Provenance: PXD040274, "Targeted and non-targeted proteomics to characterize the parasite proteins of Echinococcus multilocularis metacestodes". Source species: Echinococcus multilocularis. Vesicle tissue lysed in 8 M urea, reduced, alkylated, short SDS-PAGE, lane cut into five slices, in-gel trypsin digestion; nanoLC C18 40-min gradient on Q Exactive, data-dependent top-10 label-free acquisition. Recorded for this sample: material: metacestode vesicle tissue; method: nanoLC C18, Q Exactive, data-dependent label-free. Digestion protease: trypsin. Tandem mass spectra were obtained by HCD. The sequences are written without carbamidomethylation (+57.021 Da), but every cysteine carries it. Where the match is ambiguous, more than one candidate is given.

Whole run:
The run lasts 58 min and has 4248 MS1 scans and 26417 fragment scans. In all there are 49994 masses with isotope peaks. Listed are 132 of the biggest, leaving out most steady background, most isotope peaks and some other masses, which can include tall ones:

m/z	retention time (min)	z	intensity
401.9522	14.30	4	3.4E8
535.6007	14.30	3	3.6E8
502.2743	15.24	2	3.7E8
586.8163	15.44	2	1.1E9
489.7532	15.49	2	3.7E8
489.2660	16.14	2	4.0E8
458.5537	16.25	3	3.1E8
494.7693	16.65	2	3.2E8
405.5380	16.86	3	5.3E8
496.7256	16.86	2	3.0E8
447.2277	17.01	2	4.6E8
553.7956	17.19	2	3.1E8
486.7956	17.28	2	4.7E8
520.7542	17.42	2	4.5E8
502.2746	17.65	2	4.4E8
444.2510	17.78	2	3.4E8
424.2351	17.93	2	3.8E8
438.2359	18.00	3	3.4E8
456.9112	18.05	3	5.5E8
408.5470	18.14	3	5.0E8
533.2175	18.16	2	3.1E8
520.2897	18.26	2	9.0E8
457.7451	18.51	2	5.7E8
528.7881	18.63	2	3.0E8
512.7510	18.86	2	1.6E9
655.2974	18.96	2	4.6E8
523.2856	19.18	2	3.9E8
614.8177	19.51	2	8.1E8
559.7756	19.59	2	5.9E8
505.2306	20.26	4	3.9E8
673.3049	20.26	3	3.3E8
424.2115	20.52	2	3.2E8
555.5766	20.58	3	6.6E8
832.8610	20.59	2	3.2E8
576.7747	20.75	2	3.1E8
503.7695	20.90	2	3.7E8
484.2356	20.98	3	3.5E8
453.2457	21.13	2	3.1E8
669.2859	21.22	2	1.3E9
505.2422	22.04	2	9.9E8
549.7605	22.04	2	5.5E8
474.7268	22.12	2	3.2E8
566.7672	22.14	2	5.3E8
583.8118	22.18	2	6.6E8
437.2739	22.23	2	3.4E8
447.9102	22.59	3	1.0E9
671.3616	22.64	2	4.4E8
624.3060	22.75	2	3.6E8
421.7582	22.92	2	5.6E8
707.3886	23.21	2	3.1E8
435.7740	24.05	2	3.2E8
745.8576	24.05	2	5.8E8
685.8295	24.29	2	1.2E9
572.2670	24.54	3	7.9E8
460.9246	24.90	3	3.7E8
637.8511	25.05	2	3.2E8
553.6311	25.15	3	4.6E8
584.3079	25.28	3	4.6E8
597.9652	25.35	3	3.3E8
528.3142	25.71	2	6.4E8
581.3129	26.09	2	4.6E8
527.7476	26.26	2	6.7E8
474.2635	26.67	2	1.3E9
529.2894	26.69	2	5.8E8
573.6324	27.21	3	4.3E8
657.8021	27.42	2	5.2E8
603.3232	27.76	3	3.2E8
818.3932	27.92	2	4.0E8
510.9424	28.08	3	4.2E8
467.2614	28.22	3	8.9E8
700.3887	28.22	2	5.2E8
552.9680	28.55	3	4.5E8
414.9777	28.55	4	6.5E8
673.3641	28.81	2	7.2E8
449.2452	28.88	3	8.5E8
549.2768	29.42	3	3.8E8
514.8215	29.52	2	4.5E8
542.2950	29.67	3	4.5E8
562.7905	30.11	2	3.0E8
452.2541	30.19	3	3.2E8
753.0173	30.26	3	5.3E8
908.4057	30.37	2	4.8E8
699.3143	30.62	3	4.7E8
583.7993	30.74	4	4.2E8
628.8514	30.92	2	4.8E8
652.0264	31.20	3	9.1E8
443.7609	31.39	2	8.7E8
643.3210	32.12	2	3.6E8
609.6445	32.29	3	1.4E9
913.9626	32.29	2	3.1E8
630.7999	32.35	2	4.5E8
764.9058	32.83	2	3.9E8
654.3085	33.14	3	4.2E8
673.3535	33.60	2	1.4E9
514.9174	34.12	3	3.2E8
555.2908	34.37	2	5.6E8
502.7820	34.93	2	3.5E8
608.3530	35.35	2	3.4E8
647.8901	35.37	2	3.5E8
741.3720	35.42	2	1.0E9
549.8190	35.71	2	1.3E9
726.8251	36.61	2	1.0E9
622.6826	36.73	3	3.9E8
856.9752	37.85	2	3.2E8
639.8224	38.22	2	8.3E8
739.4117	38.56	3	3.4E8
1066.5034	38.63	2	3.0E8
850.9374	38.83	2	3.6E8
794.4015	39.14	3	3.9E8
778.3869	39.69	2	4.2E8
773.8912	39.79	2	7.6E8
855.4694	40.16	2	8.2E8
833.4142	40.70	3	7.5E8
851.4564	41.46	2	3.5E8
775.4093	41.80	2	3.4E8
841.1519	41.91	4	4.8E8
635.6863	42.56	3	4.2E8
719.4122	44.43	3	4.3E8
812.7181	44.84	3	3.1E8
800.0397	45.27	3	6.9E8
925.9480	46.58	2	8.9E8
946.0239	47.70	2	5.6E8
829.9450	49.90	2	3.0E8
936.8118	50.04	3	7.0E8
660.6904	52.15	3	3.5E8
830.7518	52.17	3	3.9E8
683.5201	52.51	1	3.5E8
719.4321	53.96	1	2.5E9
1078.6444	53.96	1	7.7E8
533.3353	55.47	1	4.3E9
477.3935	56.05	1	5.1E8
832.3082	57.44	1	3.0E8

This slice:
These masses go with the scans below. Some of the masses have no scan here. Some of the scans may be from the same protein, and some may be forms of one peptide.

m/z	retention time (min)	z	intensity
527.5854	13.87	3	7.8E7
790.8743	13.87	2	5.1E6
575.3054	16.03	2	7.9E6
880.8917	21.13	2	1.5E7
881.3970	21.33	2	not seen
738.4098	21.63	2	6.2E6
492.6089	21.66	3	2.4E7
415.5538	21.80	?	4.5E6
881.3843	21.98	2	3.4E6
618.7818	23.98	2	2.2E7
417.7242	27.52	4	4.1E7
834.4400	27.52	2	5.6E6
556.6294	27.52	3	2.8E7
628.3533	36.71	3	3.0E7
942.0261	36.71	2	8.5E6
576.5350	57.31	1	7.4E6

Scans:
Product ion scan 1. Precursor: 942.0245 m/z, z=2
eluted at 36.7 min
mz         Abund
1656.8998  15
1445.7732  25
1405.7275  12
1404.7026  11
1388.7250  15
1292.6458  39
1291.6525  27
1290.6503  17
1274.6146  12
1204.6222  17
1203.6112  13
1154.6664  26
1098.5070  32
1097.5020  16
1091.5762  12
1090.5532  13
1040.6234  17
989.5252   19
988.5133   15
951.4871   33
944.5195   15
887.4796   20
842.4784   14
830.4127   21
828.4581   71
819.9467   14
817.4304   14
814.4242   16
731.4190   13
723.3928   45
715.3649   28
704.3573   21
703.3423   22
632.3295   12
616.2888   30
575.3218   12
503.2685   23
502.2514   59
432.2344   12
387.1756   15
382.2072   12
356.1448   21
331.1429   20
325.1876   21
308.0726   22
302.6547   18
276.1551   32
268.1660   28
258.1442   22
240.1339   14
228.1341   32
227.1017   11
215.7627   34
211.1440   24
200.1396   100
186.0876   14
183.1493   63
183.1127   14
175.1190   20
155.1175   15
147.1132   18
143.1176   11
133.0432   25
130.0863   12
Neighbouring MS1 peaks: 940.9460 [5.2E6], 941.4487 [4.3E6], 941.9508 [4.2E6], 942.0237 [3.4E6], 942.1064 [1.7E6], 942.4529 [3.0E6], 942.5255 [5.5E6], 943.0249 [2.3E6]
Proposed peptide: NIPIGPLNLHVVNPEEK (99%)
Source protein: GMP synthase (glutamine-hydrolyzing) (EmuJ_001198000, A0A068XUU5)
Annotation: y1 (147.1132), y2 (276.1551), y4 (502.2514), y5 (616.2888), y6 (715.3649), y7 (814.4242), y8 (951.4871), y13 (1445.7732), y13^2 (723.3928), y15^2 (828.4581), b2 (228.1341), b3 (325.1876), y1-NH3 (130.0863), y2-H2O (258.1442), y15-NH3^2 (819.9467), b6-NH3 (575.3218), b14-NH3^2 (731.4190), a2 (200.1396), int PIG (268.1660), int PEE (356.1448), int GPLN (382.2072)

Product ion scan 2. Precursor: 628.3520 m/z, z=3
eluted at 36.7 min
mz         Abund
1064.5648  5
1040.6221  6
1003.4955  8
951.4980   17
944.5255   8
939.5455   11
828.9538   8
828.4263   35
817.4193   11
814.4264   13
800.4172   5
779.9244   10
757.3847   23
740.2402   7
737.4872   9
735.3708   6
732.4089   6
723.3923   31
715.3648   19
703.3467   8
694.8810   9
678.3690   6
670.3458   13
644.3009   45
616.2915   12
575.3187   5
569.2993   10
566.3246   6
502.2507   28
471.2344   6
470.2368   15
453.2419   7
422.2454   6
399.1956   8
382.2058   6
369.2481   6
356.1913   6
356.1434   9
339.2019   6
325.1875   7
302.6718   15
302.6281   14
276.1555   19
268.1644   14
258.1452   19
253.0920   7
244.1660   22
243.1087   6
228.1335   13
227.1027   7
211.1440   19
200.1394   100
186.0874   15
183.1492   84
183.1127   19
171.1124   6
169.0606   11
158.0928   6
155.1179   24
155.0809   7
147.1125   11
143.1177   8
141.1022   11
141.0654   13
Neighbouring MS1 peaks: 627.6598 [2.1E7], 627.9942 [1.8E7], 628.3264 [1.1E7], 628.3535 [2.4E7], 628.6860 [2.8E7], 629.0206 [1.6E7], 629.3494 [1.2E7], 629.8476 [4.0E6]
The same neutral mass as scan 1, at another charge and at about the same time. Recurring here: that scan's y1, y2, y4, y5, y6, y7, y8 and y13^2.
Proposed peptide: NIPIGPLNLHVVNPEEK (99%)
Source protein: GMP synthase (glutamine-hydrolyzing) (EmuJ_001198000, A0A068XUU5)
Annotation: y1 (147.1125), y2 (276.1555), y4 (502.2507), y5 (616.2915), y6 (715.3648), y7 (814.4264), y8 (951.4980), y9 (1064.5648), y12^2 (694.8810), y13^2 (723.3923), y14^2 (779.9244), b2 (228.1335), b3 (325.1875), y2-H2O (258.1452), b6-NH3 (575.3187), a2 (200.1394), int PIG (268.1644), int PEE (356.1434), int GPLN (382.2058)

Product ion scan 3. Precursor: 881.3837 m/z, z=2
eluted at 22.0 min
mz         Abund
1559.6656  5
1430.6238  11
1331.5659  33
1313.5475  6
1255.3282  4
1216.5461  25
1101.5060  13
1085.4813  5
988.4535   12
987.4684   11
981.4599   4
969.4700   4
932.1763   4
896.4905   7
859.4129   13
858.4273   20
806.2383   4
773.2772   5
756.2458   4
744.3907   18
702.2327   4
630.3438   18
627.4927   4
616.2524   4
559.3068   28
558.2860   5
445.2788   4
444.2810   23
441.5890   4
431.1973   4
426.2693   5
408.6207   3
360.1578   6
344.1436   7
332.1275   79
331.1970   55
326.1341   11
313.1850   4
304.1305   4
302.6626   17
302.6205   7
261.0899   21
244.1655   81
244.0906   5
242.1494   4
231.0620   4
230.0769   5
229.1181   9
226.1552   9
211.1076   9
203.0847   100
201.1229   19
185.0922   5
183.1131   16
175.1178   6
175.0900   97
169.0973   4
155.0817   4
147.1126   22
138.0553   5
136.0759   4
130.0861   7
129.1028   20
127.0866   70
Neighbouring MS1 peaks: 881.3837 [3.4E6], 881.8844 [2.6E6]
Proposed peptide: AMEVDN(+0.98)NENNADLSPK (90%)
Source protein: GMP synthase (glutamine-hydrolyzing) (EmuJ_001198000, A0A068XUU5)
Annotation: y1 (147.1126), y2 (244.1655), y3 (331.1970), y4 (444.2810), y5 (559.3068), y6 (630.3438), y7 (744.3907), y8 (858.4273), y9 (987.4684), y10 (1101.5060), y11 (1216.5461), y12 (1331.5659), y13 (1430.6238), y14 (1559.6656), b2 (203.0847), b3 (332.1275), b4 (431.1973), y1-H2O (129.1028), y1-NH3 (130.0861), y2-H2O (226.1552), y3-H2O (313.1850), y4-H2O (426.2693), y9-H2O (969.4700), y12-H2O (1313.5475), a2 (175.0900), a3 (304.1305), int LS-H2O (183.1131), int SP (185.0922), int LS (201.1229), int EV-H2O (211.1076), int EV (229.1181), int N(+0.98)N (230.0769), int DN(+0.98) (231.0620), int NE (244.0906), int ME (261.0899), int EVD-H2O (326.1341), int EVD (344.1436), int MEV (360.1578)

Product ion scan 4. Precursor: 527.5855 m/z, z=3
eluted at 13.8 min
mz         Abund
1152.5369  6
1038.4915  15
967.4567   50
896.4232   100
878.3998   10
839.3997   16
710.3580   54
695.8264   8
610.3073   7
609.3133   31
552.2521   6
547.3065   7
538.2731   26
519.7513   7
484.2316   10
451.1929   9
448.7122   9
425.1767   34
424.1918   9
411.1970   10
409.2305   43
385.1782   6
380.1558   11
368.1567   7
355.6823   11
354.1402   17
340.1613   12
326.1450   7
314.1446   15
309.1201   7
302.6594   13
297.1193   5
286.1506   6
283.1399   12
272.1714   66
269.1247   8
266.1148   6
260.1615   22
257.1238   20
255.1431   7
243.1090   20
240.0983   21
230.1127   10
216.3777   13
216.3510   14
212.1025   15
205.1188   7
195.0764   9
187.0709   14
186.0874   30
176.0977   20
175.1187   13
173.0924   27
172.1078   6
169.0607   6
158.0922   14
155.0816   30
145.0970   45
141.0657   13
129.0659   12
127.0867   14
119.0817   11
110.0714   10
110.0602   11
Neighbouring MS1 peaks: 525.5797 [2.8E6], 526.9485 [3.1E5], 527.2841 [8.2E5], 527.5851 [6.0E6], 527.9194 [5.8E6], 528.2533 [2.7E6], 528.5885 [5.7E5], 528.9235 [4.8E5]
Proposed peptide: ATQGANAAGETAEHPR (99%)
Source protein: GMP synthase (glutamine-hydrolyzing) (EmuJ_001198000, A0A068XUU5)
Annotation: y1 (175.1187), y2 (272.1714), y3 (409.2305), y3^2 (205.1188), y4 (538.2731), y5 (609.3133), y6 (710.3580), y6^2 (355.6823), y7 (839.3997), y8 (896.4232), y8^2 (448.7122), y9 (967.4567), y9^2 (484.2316), y10 (1038.4915), y10^2 (519.7513), y11 (1152.5369), b2 (173.0924), y1-NH3 (158.0922), y2-NH3 (255.1431), y14-H2O^2 (695.8264), b2-H2O (155.0816), b3-H2O (283.1399), b4-H2O (340.1613), b5-H2O (411.1970), a2 (145.0970), int GA (129.0659), int GE-H2O (169.0607), int QG (186.0874), int GE (187.0709), int TQ-H2O (212.1025), int TQ (230.1127), int GAN (243.1090), int QGA (257.1238), int GANA (314.1446), immonium H (110.0714)

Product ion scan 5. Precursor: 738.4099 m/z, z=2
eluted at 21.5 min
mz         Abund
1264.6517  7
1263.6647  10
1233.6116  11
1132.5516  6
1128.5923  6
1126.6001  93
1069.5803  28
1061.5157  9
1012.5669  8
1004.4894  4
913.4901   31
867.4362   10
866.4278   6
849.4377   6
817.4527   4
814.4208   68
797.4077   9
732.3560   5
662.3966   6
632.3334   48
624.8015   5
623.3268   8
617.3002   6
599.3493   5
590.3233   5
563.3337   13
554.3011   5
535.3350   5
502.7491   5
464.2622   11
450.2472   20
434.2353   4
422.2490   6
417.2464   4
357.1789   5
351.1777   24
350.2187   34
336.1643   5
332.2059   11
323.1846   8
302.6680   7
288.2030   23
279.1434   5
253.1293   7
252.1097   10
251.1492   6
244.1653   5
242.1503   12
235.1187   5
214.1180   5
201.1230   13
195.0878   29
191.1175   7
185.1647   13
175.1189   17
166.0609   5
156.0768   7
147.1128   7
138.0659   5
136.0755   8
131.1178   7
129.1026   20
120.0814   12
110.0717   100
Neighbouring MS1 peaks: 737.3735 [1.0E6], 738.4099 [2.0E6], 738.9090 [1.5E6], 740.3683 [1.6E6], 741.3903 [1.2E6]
Proposed peptide: VIHGGVVPYHEIR (99%)
Source protein: GMP synthase (glutamine-hydrolyzing) (EmuJ_001198000, A0A068XUU5)
Annotation: y1 (175.1189), y2 (288.2030), y3 (417.2464), y4 (554.3011), y6 (814.4208), y7 (913.4901), y8 (1012.5669), y9 (1069.5803), y10 (1126.6001), y11 (1263.6647), y11^2 (632.3334), b3 (350.2187), b5 (464.2622), b6 (563.3337), b7 (662.3966), y11-H2O^2 (623.3268), b3-H2O (332.2059), a2 (185.1647), a6 (535.3350), int HG (195.0878), int GGV (214.1180), int IH (251.1492), int HGG (252.1097), int HGGV (351.1777), immonium H (110.0717), immonium Y (136.0755)

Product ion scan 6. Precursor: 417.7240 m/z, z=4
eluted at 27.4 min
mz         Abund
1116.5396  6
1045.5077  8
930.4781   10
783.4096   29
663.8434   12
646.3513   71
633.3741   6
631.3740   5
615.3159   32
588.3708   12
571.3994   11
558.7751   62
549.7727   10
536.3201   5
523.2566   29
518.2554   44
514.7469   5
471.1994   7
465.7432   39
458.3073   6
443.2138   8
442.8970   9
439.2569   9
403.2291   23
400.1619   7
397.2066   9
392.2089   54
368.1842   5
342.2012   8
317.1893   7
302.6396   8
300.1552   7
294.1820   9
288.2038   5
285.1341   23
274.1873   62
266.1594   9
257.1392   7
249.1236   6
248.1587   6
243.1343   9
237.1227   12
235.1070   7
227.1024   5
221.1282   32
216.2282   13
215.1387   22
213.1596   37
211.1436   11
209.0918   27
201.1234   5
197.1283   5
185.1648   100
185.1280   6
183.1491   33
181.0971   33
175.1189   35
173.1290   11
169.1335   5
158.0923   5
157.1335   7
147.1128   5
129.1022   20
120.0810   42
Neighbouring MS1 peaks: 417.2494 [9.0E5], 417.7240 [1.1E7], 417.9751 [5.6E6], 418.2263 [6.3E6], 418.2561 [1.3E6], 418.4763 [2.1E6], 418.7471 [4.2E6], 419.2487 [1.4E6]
Proposed peptide: VIEPLADFHKDEVR (99%)
Source protein: GMP synthase (glutamine-hydrolyzing) (EmuJ_001198000, A0A068XUU5)
Annotation: y1 (175.1189), y2 (274.1873), y3 (403.2291), y4 (518.2554), y5 (646.3513), y6 (783.4096), y6^2 (392.2089), y7 (930.4781), y7^2 (465.7432), y8 (1045.5077), y8^2 (523.2566), y9 (1116.5396), y9^2 (558.7751), y10^2 (615.3159), y11^2 (663.8434), y11^3 (442.8970), b2 (213.1596), b3 (342.2012), b4 (439.2569), y1-NH3 (158.0923), y8-NH3^2 (514.7469), y9-H2O^2 (549.7727), a2 (185.1648), int LA-CO (157.1335), int PL-CO (183.1491), int LA (185.1280), int EP-H2O (209.0918), int PL (211.1436), int IE-CO (215.1387), int EP (227.1024), int IE (243.1343), int FH-CO (257.1392), int HK (266.1594), int FH (285.1341), int LAD (300.1552), int PLAD (397.2066), int DFH (400.1619), int ADFH (471.1994), immonium F (120.0810)

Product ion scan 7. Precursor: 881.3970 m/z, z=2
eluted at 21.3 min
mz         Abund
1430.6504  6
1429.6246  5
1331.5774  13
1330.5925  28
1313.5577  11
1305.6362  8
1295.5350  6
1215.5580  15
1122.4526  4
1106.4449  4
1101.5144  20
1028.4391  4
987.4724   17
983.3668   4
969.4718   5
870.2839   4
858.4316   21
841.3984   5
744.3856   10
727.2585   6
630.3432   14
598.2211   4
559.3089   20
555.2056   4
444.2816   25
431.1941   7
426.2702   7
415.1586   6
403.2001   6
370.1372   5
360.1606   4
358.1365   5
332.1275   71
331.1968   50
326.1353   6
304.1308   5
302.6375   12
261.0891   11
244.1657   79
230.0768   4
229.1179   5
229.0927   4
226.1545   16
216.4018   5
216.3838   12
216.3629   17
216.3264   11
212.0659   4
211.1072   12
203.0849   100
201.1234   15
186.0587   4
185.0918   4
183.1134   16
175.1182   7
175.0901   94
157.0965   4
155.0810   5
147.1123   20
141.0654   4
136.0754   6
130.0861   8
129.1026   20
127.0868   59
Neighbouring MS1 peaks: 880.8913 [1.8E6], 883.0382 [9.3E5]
Proposed peptide: AMEVDNNENNADLSPK picked at isotope +1 (99%)
Source protein: GMP synthase (glutamine-hydrolyzing) (EmuJ_001198000, A0A068XUU5)
Annotation: y1 (147.1123), y2 (244.1657), y3 (331.1968), y4 (444.2816), y5 (559.3089), y6 (630.3432), y7 (744.3856), y8 (858.4316), y9 (987.4724), y10 (1101.5144), y11 (1215.5580), y12 (1330.5925), b2 (203.0849), b3 (332.1275), b4 (431.1941), y1-H2O (129.1026), y1-NH3 (130.0861), y2-H2O (226.1545), y4-H2O (426.2702), y8-NH3 (841.3984), y9-H2O (969.4718), y12-NH3 (1313.5577), a2 (175.0901), a3 (304.1308), a4 (403.2001), int SP-CO (157.0965), int LS-H2O (183.1134), int SP (185.0918), int LS (201.1234), int EV-H2O (211.1072), int NN (229.0927), int EV (229.1179), int DN (230.0768), int ME (261.0891), int NNE (358.1365), int MEV (360.1606), int NNAD (415.1586)

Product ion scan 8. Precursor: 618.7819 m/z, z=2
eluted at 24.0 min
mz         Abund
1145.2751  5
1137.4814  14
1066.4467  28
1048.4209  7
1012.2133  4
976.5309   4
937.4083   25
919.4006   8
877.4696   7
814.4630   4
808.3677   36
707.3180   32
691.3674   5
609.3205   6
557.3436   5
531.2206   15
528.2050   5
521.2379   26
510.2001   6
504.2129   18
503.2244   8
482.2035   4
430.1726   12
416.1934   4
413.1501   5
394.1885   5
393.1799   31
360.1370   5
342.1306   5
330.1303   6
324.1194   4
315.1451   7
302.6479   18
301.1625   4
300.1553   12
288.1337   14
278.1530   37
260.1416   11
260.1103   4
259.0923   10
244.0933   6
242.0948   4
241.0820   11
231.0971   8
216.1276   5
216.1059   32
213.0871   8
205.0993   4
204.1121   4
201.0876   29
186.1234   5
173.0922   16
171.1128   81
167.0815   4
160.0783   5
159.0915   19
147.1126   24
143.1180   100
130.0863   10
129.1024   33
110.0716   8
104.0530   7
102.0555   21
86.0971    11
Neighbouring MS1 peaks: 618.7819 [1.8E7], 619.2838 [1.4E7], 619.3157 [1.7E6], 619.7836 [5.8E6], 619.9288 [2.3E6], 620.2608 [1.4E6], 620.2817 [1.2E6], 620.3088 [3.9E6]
Proposed peptide: VAEETWQDMK (99%)
Source protein: GMP synthase (glutamine-hydrolyzing) (EmuJ_001198000, A0A068XUU5)
Annotation: y1 (147.1126), y2 (278.1530), y3 (393.1799), y4 (521.2379), y5 (707.3180), y6 (808.3677), y7 (937.4083), y8 (1066.4467), y9 (1137.4814), b2 (171.1128), b3 (300.1553), y1-H2O (129.1024), y1-NH3 (130.0863), y2-H2O (260.1416), y4-H2O (503.2244), y4-NH3 (504.2129), y7-H2O (919.4006), a2 (143.1180), int AE-CO (173.0922), int AE (201.0876), int ET-H2O (213.0871), int ET (231.0971), int EE-H2O (241.0820), int QD (244.0933), int EE (259.0923), int TW (288.1337), int WQ (315.1451), int AEE (330.1303), int EET-H2O (342.1306), int EET (360.1370), int TWQ (416.1934), int WQD (430.1726), int TWQD (531.2206), immonium E (102.0555), immonium M (104.0530), immonium W (159.0915)

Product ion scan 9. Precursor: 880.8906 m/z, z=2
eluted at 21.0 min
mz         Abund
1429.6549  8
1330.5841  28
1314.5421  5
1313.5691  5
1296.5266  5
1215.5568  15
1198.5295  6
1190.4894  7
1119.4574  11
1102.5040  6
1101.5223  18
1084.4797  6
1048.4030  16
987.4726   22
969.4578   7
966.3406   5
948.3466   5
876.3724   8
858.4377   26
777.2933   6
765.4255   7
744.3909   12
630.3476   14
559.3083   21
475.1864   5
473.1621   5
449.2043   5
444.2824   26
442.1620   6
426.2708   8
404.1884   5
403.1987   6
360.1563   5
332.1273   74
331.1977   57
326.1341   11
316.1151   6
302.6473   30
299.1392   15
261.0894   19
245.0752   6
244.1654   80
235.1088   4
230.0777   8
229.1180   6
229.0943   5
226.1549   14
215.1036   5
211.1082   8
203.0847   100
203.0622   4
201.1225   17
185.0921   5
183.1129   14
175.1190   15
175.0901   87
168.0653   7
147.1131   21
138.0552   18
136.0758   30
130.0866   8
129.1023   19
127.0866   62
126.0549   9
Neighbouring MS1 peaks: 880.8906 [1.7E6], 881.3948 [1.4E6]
Compared with scan 3, this peptide measures about 0.99 Da lighter. Recurring here: that scan's y3, y4, y5, y6, y7, y8, y9 and y10. Moved by the same mass: that scan's y11 to 1215.5568, y12 to 1330.5841, y13 to 1429.6549.
Proposed peptide: AMEVDNNENNADLSPK (99%)
Source protein: GMP synthase (glutamine-hydrolyzing) (EmuJ_001198000, A0A068XUU5)
Annotation: y1 (147.1131), y2 (244.1654), y3 (331.1977), y4 (444.2824), y5 (559.3083), y6 (630.3476), y7 (744.3909), y8 (858.4377), y9 (987.4726), y10 (1101.5223), y11 (1215.5568), y12 (1330.5841), y13 (1429.6549), b2 (203.0847), b3 (332.1273), y1-H2O (129.1023), y1-NH3 (130.0866), y2-H2O (226.1549), y4-H2O (426.2708), y9-H2O (969.4578), y10-NH3 (1084.4797), y11-NH3 (1198.5295), y12-NH3 (1313.5691), a2 (175.0901), int LS-H2O (183.1129), int SP (185.0921), int LS (201.1225), int EV-H2O (211.1082), int VD (215.1036), int NN (229.0943), int EV (229.1180), int DN (230.0777), int ME (261.0894), int MEV (360.1563), int DNNE (473.1621), int MEVD (475.1864)

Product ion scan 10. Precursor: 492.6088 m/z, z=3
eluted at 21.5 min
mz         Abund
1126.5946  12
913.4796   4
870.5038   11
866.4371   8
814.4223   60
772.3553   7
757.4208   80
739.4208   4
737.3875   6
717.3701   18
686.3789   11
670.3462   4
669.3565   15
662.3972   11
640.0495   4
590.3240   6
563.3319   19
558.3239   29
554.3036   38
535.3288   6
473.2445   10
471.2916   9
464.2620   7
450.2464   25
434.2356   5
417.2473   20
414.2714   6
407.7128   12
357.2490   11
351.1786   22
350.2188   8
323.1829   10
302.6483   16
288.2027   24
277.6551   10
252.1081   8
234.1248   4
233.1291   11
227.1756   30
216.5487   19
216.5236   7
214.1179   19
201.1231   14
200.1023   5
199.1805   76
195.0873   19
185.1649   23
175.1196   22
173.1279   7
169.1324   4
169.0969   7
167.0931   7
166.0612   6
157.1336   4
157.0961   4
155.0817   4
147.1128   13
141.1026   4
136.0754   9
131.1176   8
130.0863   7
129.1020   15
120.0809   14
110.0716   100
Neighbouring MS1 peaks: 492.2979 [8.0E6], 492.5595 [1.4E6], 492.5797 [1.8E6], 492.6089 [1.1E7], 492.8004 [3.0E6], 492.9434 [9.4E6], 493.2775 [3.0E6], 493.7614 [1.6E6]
Same neutral mass as scan 5, in a different charge state and at about the same time. Recurring here: that scan's b7, y1, y2, y3, y4, y6, y7 and y10.
Proposed peptide: VIHGGVVPYHEIR (99%)
Source protein: GMP synthase (glutamine-hydrolyzing) (EmuJ_001198000, A0A068XUU5)
Annotation: y1 (175.1196), y2 (288.2027), y3 (417.2473), y4 (554.3036), y4^2 (277.6551), y5 (717.3701), y6 (814.4223), y6^2 (407.7128), y7 (913.4796), y10 (1126.5946), b3 (350.2188), b5 (464.2620), b6 (563.3319), b7 (662.3972), a2 (185.1649), int GGV (214.1179), int HGG (252.1081), int HGGV (351.1786), immonium H (110.0716), immonium Y (136.0754)

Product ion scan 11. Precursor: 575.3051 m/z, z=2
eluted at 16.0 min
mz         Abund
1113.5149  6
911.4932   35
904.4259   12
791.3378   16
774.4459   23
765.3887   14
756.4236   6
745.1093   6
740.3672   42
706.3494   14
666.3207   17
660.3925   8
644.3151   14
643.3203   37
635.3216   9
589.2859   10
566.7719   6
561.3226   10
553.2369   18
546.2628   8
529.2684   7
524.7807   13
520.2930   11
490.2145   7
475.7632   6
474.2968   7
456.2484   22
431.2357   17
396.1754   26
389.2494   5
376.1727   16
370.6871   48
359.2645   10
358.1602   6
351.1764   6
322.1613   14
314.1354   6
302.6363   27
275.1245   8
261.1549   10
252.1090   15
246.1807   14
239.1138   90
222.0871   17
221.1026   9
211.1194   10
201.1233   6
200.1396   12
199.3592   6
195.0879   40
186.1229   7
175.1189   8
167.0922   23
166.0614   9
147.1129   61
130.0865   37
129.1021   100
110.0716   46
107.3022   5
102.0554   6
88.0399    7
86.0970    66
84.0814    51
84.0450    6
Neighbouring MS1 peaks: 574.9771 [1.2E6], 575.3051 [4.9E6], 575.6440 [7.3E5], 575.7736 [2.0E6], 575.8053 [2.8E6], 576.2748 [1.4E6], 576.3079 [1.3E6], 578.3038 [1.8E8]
Proposed peptide: THHNVSDLVK (99%)
Source protein: GMP synthase (glutamine-hydrolyzing) (EmuJ_001198000, A0A068XUU5)
Annotation: y1 (147.1129), y2 (246.1807), y3 (359.2645), y4 (474.2968), y5 (561.3226), y6 (660.3925), y8 (911.4932), y8^2 (456.2484), y9^2 (524.7807), b2 (239.1138), b3 (376.1727), b4 (490.2145), b5 (589.2859), b7 (791.3378), b7^2 (396.1754), b8 (904.4259), y1-H2O (129.1021), y1-NH3 (130.0865), y7-H2O (756.4236), b2-H2O (221.1026), b3-H2O (358.1602), a2 (211.1194), int HN (252.1090), int HH (275.1245), int HNV (351.1764), immonium K-NH3 (84.0814), immonium L/I (86.0970), immonium D (88.0399), immonium H (110.0716)
Likely interfering peptide: AKIQDKEGIPPDQQR, charge 3, m/z 574.97; its peaks: y1 (175.1189), b2 (200.1396), y3 (431.2357), y4 (546.2628), y5 (643.3203), y6 (740.3672)

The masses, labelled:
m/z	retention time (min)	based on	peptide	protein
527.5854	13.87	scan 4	ATQGANAAGETAEHPR	GMP synthase (glutamine-hydrolyzing) (A0A068XUU5)
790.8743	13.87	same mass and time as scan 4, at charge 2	ATQGANAAGETAEHPR	GMP synthase (glutamine-hydrolyzing) (A0A068XUU5)
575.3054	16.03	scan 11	THHNVSDLVK	GMP synthase (glutamine-hydrolyzing) (A0A068XUU5)
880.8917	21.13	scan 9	AMEVDNNENNADLSPK	GMP synthase (glutamine-hydrolyzing) (A0A068XUU5)
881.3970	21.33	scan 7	AMEVDNNENNADLSPK picked at isotope +1	GMP synthase (glutamine-hydrolyzing) (A0A068XUU5)
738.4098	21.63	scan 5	VIHGGVVPYHEIR	GMP synthase (glutamine-hydrolyzing) (A0A068XUU5)
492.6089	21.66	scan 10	VIHGGVVPYHEIR	GMP synthase (glutamine-hydrolyzing) (A0A068XUU5)
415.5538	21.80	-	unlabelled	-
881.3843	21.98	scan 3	AMEVDN(+0.98)NENNADLSPK	GMP synthase (glutamine-hydrolyzing) (A0A068XUU5)
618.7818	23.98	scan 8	VAEETWQDMK	GMP synthase (glutamine-hydrolyzing) (A0A068XUU5)
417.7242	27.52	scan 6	VIEPLADFHKDEVR	GMP synthase (glutamine-hydrolyzing) (A0A068XUU5)
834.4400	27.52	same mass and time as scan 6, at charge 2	VIEPLADFHKDEVR	GMP synthase (glutamine-hydrolyzing) (A0A068XUU5)
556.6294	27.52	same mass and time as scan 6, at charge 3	VIEPLADFHKDEVR	GMP synthase (glutamine-hydrolyzing) (A0A068XUU5)
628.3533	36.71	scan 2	NIPIGPLNLHVVNPEEK	GMP synthase (glutamine-hydrolyzing) (A0A068XUU5)
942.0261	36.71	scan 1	NIPIGPLNLHVVNPEEK	GMP synthase (glutamine-hydrolyzing) (A0A068XUU5)
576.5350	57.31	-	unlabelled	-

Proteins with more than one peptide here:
- Scans 1, 2, 3, 4, 5, 6, 7, 8, 9, 10 and 11: 7 peptides of GMP synthase (glutamine-hydrolyzing) (EmuJ_001198000, A0A068XUU5). These scans cover residues 305-366, 377-386, 420-429 and 437-450 of its 725 residues.